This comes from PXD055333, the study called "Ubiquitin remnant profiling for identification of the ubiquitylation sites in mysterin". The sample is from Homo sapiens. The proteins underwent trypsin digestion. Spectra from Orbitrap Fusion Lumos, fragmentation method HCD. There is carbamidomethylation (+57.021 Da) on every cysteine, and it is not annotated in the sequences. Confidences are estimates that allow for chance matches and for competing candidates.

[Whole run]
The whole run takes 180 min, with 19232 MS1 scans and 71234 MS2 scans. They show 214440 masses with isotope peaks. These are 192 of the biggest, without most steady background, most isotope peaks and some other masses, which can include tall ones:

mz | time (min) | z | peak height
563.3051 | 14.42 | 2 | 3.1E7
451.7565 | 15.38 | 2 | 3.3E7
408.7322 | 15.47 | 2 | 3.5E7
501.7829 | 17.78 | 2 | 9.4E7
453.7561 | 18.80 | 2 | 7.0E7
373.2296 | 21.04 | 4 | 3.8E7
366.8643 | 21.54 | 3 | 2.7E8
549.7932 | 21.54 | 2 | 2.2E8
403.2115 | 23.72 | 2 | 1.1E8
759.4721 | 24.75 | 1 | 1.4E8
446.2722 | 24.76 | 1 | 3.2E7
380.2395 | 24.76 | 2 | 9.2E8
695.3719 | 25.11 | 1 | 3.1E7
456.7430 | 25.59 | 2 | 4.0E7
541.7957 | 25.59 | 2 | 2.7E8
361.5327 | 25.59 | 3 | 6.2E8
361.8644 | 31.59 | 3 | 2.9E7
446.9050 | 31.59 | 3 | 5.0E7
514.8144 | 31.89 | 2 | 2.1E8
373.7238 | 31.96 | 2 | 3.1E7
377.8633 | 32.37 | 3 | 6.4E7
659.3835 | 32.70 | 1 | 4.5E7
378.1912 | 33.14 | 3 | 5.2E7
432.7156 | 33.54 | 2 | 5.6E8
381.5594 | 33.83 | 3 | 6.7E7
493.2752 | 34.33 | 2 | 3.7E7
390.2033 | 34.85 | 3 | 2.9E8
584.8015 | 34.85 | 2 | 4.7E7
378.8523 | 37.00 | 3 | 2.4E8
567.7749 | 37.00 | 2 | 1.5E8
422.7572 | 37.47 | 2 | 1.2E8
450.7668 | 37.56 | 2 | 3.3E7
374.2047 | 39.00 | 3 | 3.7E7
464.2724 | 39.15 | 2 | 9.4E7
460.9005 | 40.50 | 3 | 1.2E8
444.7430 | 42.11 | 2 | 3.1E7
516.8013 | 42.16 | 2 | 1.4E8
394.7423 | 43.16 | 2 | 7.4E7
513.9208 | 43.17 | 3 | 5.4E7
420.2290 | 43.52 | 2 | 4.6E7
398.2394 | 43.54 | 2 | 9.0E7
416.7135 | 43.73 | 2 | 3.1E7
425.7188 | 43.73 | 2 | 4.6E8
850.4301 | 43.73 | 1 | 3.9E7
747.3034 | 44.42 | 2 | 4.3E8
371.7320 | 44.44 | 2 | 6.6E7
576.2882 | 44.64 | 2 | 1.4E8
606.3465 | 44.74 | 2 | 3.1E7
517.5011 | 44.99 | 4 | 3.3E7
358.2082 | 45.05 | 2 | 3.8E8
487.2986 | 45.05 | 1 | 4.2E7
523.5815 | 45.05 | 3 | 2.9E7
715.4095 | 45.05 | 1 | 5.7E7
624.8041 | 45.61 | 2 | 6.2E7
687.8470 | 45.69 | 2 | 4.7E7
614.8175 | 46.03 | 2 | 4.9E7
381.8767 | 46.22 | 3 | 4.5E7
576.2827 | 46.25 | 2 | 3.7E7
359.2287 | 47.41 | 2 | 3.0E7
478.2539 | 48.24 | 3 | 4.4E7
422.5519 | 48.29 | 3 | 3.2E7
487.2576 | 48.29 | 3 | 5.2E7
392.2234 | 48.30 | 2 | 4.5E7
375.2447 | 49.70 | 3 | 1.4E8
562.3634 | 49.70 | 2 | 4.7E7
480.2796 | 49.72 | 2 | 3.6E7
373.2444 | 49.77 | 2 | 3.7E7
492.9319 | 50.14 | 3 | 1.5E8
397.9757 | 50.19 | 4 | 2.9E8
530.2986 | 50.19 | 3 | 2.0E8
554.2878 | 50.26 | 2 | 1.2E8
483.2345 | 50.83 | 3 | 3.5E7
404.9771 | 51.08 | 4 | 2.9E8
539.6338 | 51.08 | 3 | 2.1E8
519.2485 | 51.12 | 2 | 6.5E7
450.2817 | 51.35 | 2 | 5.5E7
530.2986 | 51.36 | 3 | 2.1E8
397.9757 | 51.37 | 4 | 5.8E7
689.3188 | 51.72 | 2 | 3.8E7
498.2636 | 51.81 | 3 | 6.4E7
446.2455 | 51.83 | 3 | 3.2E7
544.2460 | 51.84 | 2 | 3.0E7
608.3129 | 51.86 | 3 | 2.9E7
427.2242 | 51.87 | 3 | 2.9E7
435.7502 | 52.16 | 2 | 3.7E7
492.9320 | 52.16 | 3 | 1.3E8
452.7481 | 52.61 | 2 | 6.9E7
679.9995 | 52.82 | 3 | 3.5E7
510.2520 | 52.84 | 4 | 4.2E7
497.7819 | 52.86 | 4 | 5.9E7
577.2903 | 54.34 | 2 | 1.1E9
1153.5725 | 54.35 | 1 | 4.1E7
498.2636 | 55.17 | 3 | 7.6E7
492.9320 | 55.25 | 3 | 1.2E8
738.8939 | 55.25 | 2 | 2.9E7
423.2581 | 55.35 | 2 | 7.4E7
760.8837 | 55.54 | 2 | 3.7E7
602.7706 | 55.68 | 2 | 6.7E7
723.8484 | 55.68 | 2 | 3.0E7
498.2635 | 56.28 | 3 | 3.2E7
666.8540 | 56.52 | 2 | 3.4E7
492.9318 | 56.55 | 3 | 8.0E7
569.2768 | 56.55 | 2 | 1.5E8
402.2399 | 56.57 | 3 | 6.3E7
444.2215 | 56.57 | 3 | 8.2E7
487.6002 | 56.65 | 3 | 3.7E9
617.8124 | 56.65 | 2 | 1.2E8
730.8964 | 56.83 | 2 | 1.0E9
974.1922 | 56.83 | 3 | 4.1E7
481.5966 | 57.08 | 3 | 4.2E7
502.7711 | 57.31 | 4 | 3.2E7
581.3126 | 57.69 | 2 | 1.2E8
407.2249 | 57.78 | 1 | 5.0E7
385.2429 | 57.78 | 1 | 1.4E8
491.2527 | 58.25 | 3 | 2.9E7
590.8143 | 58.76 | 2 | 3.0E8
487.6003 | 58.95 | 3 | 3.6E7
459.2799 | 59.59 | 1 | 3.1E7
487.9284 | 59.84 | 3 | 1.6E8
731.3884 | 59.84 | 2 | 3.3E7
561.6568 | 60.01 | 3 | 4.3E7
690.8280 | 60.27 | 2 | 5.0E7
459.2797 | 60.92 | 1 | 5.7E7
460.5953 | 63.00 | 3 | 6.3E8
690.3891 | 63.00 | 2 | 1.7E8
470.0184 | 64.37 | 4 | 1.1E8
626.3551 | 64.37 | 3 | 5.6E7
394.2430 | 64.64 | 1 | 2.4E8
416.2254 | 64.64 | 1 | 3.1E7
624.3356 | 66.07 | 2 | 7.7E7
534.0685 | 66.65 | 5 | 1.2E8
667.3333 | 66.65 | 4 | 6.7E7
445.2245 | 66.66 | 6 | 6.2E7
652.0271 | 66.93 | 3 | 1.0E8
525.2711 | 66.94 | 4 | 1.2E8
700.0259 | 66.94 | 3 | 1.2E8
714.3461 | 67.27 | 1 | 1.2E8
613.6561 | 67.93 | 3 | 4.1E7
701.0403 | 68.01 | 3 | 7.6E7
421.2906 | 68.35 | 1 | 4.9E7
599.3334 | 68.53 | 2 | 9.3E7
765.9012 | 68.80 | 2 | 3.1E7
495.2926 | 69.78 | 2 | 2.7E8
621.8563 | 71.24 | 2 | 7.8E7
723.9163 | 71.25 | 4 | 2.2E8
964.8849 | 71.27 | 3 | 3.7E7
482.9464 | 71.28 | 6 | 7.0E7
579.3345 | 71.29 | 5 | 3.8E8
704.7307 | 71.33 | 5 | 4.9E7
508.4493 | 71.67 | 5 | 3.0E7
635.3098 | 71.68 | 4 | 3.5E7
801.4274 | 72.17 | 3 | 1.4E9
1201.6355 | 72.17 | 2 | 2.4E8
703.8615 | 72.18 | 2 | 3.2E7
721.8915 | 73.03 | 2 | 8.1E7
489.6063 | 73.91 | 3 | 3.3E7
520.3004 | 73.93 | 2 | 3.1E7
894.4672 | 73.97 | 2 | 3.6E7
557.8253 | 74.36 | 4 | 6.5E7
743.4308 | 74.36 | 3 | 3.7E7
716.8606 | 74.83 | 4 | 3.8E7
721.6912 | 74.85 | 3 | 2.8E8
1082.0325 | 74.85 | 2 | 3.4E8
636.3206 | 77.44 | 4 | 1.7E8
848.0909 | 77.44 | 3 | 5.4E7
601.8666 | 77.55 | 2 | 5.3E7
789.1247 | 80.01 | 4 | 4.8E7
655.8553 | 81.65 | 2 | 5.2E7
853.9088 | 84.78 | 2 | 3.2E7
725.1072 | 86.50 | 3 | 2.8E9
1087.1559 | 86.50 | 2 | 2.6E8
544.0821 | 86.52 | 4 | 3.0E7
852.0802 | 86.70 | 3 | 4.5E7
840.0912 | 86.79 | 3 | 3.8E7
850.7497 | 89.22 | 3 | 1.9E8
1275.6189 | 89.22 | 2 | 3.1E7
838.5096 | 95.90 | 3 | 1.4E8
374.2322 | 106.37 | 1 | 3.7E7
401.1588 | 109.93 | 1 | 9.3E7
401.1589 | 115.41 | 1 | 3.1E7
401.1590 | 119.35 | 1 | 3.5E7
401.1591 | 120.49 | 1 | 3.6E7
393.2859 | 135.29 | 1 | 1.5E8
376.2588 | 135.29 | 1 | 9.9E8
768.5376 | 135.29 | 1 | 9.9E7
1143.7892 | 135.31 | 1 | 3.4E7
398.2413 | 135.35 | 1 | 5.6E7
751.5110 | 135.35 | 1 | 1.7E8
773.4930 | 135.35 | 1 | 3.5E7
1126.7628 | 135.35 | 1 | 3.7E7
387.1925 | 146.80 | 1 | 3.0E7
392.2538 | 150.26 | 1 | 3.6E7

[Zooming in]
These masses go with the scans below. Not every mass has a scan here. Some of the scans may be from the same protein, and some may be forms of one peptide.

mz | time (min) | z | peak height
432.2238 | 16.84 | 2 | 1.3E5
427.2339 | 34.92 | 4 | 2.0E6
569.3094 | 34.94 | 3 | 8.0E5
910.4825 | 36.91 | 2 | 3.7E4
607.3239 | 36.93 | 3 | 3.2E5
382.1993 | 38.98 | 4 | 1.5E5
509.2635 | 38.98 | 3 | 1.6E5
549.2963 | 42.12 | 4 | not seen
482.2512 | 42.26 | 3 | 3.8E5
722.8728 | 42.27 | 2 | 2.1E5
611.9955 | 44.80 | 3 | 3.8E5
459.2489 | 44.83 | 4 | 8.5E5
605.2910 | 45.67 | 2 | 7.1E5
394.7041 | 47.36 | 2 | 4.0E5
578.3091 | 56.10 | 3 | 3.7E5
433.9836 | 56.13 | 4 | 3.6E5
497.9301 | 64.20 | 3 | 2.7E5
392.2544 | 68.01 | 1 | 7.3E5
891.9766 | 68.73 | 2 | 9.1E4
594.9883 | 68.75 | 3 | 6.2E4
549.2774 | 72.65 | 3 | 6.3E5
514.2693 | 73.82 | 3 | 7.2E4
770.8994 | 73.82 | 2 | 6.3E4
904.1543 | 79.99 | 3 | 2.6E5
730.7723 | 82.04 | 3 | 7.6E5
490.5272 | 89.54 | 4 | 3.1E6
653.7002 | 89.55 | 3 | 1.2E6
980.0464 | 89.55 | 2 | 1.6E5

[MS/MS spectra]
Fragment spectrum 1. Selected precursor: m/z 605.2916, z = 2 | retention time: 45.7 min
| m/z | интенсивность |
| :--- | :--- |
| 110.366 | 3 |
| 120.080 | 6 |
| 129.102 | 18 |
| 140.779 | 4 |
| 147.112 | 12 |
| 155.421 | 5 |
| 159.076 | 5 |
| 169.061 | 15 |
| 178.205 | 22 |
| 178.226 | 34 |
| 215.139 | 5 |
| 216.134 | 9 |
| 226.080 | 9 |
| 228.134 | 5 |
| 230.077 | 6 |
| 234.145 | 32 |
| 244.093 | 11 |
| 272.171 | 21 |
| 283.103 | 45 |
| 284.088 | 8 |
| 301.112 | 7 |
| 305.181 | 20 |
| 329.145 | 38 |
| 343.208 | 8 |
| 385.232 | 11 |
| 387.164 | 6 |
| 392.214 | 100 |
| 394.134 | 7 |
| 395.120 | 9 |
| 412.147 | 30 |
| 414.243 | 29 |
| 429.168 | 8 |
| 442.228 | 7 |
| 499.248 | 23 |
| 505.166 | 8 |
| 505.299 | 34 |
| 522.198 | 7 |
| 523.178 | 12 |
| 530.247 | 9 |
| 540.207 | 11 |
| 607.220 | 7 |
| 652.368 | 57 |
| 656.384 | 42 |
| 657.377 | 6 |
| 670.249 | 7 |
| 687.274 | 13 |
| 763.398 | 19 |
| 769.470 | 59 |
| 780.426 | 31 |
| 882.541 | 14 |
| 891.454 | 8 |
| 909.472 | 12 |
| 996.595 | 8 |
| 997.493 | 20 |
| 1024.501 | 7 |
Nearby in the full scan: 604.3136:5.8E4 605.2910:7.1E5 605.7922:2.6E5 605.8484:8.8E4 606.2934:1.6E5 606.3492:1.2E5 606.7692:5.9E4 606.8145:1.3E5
Suggested sequence: no confident match

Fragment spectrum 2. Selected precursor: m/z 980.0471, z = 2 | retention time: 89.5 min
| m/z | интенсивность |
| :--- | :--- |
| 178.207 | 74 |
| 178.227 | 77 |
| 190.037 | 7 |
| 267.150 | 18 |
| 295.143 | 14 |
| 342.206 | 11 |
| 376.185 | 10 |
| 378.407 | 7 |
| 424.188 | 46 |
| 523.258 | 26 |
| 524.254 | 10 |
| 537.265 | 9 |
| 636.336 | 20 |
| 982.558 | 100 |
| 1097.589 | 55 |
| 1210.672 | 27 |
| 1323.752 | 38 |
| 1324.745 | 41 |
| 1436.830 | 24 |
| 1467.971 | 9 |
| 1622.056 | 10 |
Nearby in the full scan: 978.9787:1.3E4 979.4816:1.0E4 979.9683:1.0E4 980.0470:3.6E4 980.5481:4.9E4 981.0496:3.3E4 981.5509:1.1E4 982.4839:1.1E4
Suggested sequence: FFEVILIDPFHK[GG]AIR, probability 99%
Protein: Large ribosomal subunit protein eL15 (RPL15, P61313)
Fragment assignments: 982.56 y7; 1097.59 y8; 1210.67 y9; 1323.75 y10; 1436.83 y11; 295.14 b2; 424.19 b3; 523.26 b4; 636.34 b5; 267.15 a2; 376.19 int FEV; 1324.75 y10 iso1

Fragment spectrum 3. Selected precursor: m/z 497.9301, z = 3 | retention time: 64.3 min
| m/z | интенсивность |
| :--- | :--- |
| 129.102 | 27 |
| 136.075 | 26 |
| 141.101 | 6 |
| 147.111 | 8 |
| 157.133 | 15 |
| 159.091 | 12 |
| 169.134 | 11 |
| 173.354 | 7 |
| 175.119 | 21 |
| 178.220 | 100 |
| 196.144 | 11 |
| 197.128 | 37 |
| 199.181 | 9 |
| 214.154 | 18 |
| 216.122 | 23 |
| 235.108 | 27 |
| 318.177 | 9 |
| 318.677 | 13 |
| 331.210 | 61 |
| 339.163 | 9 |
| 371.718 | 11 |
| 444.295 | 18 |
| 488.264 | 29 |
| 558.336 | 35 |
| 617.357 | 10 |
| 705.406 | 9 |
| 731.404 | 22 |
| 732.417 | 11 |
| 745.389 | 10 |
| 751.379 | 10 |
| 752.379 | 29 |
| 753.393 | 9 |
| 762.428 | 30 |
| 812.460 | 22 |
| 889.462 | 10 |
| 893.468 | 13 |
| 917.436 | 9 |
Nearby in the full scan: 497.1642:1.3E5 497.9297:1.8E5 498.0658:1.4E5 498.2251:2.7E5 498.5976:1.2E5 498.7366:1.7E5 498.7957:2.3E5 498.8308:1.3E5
Suggested sequence: QLDK[GG]MGFNIGVR, probability 99%
Protein: Trafficking protein particle complex subunit 3 (TRAPPC3, O43617)
Fragment assignments: 175.12 y1; 331.21 y3; 444.30 y4; 558.34 y5; 705.41 y6; 762.43 y7; 893.47 y8; 339.16 b3-H2O; 214.15 a2

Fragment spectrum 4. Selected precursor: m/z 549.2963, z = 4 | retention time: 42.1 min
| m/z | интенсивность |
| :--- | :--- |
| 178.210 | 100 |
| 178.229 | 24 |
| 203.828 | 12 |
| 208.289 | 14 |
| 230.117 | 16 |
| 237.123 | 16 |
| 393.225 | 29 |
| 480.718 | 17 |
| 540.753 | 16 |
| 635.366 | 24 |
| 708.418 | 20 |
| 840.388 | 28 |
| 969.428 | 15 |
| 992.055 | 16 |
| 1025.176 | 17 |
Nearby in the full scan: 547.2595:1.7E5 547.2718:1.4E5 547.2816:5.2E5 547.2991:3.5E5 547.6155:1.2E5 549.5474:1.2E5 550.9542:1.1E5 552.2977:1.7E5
Suggested sequence: GATYGKPVHHGVNQLK[GG]FAR, probability 55%
Protein: Large ribosomal subunit protein eL15 (RPL15, P61313), if the peptide is right
Fragment assignments: 393.23 y3; 635.37 y4; 230.12 b3

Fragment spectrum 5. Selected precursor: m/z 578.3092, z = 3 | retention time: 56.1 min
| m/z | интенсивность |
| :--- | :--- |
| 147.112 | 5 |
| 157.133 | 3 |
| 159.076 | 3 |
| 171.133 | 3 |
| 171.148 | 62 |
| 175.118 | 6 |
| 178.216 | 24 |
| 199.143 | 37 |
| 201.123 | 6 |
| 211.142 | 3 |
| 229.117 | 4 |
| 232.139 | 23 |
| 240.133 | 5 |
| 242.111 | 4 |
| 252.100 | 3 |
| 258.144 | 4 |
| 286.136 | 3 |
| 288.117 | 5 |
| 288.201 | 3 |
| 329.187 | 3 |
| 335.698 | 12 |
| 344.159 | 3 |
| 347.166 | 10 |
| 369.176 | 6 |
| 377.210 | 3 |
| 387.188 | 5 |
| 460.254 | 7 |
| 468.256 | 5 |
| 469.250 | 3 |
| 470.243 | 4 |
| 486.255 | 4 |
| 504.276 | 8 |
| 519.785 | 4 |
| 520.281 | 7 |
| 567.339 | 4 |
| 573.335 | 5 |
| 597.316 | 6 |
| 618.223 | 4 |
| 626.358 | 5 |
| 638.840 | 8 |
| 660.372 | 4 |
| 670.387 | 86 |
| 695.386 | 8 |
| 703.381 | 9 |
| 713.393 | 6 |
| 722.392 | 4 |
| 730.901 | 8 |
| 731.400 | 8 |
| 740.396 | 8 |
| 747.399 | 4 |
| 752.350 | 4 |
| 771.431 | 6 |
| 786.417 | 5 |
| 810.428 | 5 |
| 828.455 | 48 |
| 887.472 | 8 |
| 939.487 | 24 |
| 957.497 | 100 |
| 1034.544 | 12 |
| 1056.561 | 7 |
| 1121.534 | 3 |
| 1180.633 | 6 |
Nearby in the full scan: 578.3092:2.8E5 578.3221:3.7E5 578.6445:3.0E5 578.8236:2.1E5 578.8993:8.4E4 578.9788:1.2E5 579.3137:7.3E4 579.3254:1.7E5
Suggested sequence: GSQALK[GG]FFNTHQLK, probability 90%
Protein: E3 ubiquitin-protein ligase TRIP12 (TRIP12, Q14669)
Fragment assignments: 147.11 y1; 626.36 y5; 740.40 y6; 887.47 y7; 1034.54 y8; 638.84 y9 2+; 695.39 y10 2+; 730.90 y11 2+; 344.16 b4; 722.39 y6-H2O; 786.42 y12-NH3 2+; 731.40 y11 2+ iso1
Likely also present: VVEGTPLIDGR, 2+, precursor 578.32. Ions: 175.12 y1; 199.14 b2; 232.14 y2; 347.17 y3; 486.26 b5; 573.34 y5; 670.39 y6; 771.43 y7; 828.46 y8; 957.50 y9; 1056.56 y10

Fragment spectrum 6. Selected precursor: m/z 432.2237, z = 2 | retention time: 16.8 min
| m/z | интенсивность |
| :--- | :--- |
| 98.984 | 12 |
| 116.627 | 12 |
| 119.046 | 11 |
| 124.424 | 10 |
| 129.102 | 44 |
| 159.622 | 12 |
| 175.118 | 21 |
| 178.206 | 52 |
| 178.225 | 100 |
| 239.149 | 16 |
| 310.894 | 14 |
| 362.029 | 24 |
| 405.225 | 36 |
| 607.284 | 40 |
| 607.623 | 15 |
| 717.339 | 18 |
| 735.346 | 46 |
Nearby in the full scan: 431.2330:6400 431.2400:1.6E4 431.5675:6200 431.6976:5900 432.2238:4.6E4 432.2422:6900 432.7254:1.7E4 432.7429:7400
Suggested sequence: KQSDVMR, probability 90%
Protein: Large ribosomal subunit protein eL15 (RPL15, P61313)
Fragment assignments: 175.12 y1; 405.23 y3; 607.28 y5; 735.35 y6; 717.34 y6-H2O; 239.15 b2-H2O

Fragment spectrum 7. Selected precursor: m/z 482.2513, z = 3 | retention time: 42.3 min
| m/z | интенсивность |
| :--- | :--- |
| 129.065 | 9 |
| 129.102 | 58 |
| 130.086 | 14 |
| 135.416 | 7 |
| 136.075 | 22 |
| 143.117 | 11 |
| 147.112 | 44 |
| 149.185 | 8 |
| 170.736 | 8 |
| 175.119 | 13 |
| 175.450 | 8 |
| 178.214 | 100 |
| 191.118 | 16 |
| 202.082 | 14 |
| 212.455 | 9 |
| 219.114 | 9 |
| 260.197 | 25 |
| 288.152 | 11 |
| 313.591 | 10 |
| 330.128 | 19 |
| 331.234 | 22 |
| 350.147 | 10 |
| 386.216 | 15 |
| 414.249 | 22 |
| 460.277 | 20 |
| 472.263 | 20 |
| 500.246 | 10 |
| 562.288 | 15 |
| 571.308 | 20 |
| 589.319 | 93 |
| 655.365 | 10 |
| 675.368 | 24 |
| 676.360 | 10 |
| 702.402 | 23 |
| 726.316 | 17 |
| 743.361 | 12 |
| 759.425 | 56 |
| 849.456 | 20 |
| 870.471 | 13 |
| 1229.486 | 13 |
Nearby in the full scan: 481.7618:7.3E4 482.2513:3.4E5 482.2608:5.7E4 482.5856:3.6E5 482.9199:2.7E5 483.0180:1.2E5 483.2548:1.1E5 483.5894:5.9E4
Suggested sequence: NSK[GG]NQGIEEALK, probability 99%
Protein: Vinculin (VCL, P18206)
Fragment assignments: 147.11 y1; 260.20 y2; 331.23 y3; 460.28 y4; 589.32 y5; 702.40 y6; 759.43 y7; 202.08 b2; 129.10 y1-H2O; 130.09 y1-NH3; 571.31 y5-H2O; 726.32 b6-NH3; 330.13 int EEA

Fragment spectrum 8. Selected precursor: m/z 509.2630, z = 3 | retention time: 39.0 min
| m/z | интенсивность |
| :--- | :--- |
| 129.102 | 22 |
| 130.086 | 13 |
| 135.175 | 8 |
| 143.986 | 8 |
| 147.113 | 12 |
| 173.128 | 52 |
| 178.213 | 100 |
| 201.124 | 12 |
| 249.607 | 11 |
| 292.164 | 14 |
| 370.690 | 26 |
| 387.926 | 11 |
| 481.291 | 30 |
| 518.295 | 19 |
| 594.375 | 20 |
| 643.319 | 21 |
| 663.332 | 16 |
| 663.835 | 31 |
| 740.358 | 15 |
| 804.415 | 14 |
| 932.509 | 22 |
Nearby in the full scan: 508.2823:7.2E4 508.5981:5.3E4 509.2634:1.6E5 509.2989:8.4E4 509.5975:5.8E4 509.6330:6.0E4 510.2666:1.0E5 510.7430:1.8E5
Suggested sequence: TVTEYKIDEDGKK, probability 90%
Protein: Eukaryotic translation initiation factor 3 subunit G (EIF3G, O75821)
Fragment assignments: 147.11 y1; 804.42 y7; 932.51 y8; 663.33 y11 2+; 201.12 b2; 129.10 y1-H2O; 130.09 y1-NH3; 173.13 a2

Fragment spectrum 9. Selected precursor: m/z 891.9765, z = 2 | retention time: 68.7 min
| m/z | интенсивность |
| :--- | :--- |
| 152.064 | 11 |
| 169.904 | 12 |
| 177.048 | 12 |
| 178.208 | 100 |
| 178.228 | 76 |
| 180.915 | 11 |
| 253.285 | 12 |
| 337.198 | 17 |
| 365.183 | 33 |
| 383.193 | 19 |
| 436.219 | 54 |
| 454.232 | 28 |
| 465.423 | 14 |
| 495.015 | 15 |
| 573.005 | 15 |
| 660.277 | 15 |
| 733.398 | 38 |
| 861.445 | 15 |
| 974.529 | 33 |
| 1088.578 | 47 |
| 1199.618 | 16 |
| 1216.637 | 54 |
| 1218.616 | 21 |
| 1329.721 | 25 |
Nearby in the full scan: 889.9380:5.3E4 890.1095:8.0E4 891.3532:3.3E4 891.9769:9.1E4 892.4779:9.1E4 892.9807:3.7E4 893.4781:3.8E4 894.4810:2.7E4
Suggested sequence: [Gln->pyro-Glu]-QVATALQNLQTK[GG]TNR, probability 99%
Protein: Vinculin (VCL, P18206)
Fragment assignments: 733.40 y5; 861.45 y6; 974.53 y7; 1088.58 y8; 1216.64 y9; 1329.72 y10; 383.19 b4; 454.23 b5; 1199.62 y9-NH3; 365.18 b4-H2O; 436.22 b5-H2O

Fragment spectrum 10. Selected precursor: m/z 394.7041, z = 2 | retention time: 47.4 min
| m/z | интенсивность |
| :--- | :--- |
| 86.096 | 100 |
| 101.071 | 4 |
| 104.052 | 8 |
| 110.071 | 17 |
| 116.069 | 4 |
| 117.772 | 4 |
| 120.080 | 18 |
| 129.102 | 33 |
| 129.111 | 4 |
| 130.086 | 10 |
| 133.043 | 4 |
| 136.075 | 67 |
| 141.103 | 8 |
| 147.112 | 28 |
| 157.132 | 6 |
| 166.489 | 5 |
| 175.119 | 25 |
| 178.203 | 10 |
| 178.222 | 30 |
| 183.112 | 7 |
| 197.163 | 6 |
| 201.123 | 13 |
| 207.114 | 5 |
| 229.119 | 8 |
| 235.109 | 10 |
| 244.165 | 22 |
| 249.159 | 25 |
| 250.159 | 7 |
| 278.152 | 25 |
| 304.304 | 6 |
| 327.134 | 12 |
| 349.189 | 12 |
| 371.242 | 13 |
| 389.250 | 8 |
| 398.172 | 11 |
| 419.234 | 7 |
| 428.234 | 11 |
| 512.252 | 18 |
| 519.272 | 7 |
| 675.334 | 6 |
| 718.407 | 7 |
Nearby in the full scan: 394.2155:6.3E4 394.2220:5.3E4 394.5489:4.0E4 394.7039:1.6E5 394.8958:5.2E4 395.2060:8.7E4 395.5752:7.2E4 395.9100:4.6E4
Suggested sequence: no reliable match

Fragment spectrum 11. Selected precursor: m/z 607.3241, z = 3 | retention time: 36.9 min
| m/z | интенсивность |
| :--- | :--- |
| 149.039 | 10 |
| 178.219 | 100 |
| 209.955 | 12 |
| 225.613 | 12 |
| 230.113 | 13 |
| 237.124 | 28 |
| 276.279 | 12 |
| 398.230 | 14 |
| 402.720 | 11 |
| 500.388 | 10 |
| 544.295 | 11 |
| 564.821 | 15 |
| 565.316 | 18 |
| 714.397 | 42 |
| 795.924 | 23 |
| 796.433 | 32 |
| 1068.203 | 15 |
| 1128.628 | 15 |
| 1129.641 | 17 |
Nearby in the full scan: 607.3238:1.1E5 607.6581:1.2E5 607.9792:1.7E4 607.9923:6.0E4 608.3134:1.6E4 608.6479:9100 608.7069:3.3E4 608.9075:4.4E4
Suggested sequence: GATYGK[GG]PVHHGVNQLK, probability 90%
Protein: Large ribosomal subunit protein eL15 (RPL15, P61313)
Fragment assignments: 398.23 y7 2+; 1128.63 y10; 564.82 y10 2+; 714.40 y12 2+; 795.92 y13 2+; 230.11 b3; 1129.64 y10 iso1

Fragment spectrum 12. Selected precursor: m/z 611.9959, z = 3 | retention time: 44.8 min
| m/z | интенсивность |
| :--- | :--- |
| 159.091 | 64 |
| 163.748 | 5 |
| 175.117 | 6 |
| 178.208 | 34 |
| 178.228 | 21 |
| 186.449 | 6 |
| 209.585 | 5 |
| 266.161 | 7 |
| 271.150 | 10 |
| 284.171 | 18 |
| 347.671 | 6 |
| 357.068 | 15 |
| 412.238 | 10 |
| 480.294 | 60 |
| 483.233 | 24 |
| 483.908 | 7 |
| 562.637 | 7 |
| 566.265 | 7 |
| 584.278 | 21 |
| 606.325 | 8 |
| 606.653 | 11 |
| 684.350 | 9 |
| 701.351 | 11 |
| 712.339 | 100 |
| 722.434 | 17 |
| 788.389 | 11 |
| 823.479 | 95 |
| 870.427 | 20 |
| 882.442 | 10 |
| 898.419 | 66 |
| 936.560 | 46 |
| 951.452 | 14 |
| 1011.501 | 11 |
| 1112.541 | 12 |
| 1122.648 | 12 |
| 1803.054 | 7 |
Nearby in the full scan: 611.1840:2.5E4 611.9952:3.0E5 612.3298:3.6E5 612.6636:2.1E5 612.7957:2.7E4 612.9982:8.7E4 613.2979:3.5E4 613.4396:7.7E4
Suggested sequence: RNPDTQWITK[GG]PVHK, probability 99%
Protein: Large ribosomal subunit protein eL15 (RPL15, P61313)
Fragment assignments: 284.17 y2; 480.29 y4; 722.43 y5; 823.48 y6; 412.24 y6 2+; 936.56 y7; 1122.65 y8; 271.15 b2; 483.23 b4; 584.28 b5; 712.34 b6; 898.42 b7; 1011.50 b8; 1112.54 b9; 266.16 y2-H2O; 566.27 b5-H2O; 347.67 b6-H2O 2+; 870.43 a7; 606.33 precursor-NH3 3+; 159.09 imm W

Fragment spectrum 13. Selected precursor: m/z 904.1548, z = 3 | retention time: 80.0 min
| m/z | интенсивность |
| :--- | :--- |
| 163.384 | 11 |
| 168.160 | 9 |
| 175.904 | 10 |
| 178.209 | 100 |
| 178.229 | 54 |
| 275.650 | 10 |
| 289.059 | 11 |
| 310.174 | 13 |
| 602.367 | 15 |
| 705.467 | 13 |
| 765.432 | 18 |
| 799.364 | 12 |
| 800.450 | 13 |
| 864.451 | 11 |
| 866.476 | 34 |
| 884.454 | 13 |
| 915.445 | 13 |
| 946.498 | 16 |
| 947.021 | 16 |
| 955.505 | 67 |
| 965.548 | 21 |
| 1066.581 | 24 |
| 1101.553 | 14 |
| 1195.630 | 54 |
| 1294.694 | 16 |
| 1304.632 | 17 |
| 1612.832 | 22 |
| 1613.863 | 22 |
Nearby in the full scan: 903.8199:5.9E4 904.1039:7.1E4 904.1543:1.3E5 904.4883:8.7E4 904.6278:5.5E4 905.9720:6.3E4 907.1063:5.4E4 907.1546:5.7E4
Suggested sequence: no reliable match

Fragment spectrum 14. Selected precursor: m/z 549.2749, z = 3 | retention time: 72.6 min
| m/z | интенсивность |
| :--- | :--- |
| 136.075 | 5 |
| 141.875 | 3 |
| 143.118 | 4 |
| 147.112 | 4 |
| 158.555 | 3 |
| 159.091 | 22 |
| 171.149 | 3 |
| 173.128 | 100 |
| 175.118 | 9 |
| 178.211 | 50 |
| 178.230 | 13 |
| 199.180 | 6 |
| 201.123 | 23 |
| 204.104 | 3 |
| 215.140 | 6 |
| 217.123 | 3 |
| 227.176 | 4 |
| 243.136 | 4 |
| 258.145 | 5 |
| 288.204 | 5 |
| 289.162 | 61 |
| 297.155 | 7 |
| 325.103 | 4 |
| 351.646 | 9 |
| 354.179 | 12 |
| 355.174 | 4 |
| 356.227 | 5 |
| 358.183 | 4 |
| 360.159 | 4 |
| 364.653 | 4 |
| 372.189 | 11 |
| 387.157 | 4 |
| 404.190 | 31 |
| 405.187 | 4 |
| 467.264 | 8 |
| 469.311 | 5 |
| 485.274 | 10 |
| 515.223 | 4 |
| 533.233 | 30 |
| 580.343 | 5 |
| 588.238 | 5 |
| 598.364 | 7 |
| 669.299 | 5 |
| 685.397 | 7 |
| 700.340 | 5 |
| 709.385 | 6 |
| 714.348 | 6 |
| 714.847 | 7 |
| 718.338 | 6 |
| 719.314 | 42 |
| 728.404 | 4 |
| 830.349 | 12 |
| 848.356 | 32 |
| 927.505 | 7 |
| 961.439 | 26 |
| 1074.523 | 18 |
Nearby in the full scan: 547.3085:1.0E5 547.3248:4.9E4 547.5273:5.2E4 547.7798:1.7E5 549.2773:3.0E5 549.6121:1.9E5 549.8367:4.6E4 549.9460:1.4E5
Suggested sequence: no reliable match

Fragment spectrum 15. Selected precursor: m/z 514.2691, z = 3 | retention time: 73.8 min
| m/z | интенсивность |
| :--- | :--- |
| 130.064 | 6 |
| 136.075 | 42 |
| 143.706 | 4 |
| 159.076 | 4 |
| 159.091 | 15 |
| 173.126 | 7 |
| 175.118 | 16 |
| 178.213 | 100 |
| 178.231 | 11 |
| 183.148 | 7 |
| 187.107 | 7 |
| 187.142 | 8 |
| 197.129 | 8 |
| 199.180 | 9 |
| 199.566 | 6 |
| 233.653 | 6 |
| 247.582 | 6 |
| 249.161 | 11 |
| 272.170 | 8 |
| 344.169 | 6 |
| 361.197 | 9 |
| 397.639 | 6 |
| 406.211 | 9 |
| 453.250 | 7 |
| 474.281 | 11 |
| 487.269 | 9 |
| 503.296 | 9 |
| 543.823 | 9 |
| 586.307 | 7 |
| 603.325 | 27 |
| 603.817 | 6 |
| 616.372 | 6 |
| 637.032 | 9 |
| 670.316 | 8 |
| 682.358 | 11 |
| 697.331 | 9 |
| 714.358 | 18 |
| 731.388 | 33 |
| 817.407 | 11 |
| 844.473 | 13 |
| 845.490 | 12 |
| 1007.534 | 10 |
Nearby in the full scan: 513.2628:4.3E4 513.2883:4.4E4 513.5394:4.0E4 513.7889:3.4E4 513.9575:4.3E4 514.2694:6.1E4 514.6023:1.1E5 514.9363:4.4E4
Suggested sequence: GAYK[GG]YIQELWR, probability 99%
Protein: Large ribosomal subunit protein eL15 (RPL15, P61313)
Fragment assignments: 175.12 y1; 361.20 y2; 474.28 y3; 603.33 y4; 731.39 y5; 844.47 y6; 1007.53 y7; 697.33 b5; 344.17 y2-NH3; 586.31 y4-NH3; 714.36 y5-NH3; 406.21 int YK[GG]; 682.36 int YK[GG]YI; 136.08 imm Y; 159.09 imm W

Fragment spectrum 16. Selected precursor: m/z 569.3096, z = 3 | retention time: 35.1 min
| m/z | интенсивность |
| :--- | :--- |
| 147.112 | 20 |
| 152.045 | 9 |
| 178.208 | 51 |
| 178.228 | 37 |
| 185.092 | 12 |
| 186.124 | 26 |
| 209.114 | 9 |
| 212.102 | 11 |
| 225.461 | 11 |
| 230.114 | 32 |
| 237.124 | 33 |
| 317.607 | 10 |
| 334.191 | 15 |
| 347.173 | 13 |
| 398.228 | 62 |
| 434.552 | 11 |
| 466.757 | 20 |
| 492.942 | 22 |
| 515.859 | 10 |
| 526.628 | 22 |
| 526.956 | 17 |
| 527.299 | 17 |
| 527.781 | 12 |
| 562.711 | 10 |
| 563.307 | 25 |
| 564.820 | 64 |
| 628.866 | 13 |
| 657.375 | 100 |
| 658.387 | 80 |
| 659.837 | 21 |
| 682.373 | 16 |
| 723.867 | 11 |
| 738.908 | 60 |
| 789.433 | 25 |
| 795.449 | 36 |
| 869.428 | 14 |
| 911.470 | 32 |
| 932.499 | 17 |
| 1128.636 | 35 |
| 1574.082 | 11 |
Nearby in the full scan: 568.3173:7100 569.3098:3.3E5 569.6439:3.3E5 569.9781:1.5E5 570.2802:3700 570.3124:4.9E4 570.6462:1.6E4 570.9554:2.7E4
Against scan 11, the neutral mass is about 114.04 Da lighter. Recurring here: scan 11's b3, y7 2+, y10 and y10 2+. Moved by the same mass, divided by the ion's charge: scan 11's y12 2+ to 657.38, y13 2+ to 738.91.
Suggested sequence: GATYGKPVHHGVNQLK, probability 99%
Protein: Large ribosomal subunit protein eL15 (RPL15, P61313)
Fragment assignments: 147.11 y1; 658.39 y6; 795.45 y7; 398.23 y7 2+; 932.50 y8; 466.76 y8 2+; 1128.64 y10; 564.82 y10 2+; 628.87 y11 2+; 657.38 y12 2+; 738.91 y13 2+; 492.94 y13 3+; 789.43 y14 2+; 230.11 b3; 911.47 b9; 659.84 b13 2+; 723.87 b14 2+; 212.10 b3-H2O; 563.31 precursor-H2O 3+; 186.12 int GK

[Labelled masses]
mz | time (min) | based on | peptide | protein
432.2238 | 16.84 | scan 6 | KQSDVMR | RPL15
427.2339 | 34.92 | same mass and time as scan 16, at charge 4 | GATYGKPVHHGVNQLK | RPL15
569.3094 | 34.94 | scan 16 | GATYGKPVHHGVNQLK | RPL15
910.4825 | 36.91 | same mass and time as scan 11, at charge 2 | GATYGK[GG]PVHHGVNQLK | RPL15
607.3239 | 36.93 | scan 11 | GATYGK[GG]PVHHGVNQLK | RPL15
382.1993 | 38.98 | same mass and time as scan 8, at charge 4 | TVTEYKIDEDGKK | EIF3G
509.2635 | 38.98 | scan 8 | TVTEYKIDEDGKK | EIF3G
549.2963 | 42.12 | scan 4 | GATYGKPVHHGVNQLK[GG]FAR (uncertain) | RPL15, if the peptide is right
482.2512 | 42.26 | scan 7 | NSK[GG]NQGIEEALK | VCL
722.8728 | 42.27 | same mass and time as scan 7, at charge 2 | NSK[GG]NQGIEEALK | VCL
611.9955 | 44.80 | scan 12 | RNPDTQWITK[GG]PVHK | RPL15
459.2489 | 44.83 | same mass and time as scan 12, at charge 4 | RNPDTQWITK[GG]PVHK | RPL15
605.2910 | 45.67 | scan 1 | unlabelled | -
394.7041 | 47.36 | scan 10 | unlabelled | -
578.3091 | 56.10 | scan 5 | GSQALK[GG]FFNTHQLK | TRIP12
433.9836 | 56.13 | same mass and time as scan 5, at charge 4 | GSQALK[GG]FFNTHQLK | TRIP12
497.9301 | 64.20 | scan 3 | QLDK[GG]MGFNIGVR | TRAPPC3
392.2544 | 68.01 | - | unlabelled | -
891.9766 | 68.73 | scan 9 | [Gln->pyro-Glu]-QVATALQNLQTK[GG]TNR | VCL
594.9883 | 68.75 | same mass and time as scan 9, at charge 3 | [Gln->pyro-Glu]-QVATALQNLQTK[GG]TNR | VCL
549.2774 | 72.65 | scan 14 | unlabelled | -
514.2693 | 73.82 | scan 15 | GAYK[GG]YIQELWR | RPL15
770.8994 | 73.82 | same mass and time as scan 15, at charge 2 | GAYK[GG]YIQELWR | RPL15
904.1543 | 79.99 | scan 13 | unlabelled | -
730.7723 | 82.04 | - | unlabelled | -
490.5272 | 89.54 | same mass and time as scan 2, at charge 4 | FFEVILIDPFHK[GG]AIR | RPL15
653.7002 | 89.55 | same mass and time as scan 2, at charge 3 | FFEVILIDPFHK[GG]AIR | RPL15
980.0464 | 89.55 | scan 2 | FFEVILIDPFHK[GG]AIR | RPL15

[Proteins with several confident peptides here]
- Scans 2, 6, 11, 12, 15 and 16: 5 peptides of Large ribosomal subunit protein eL15 (RPL15, P61313). These scans cover residues 2-12, 14-20, 78-93 and 129-157 of its 204 residues. Scan 4 may belong here too.
- Scans 7 and 9: 2 peptides of Vinculin (VCL, P18206). These scans cover residues 217-228 and 465-479 of its 1134 residues.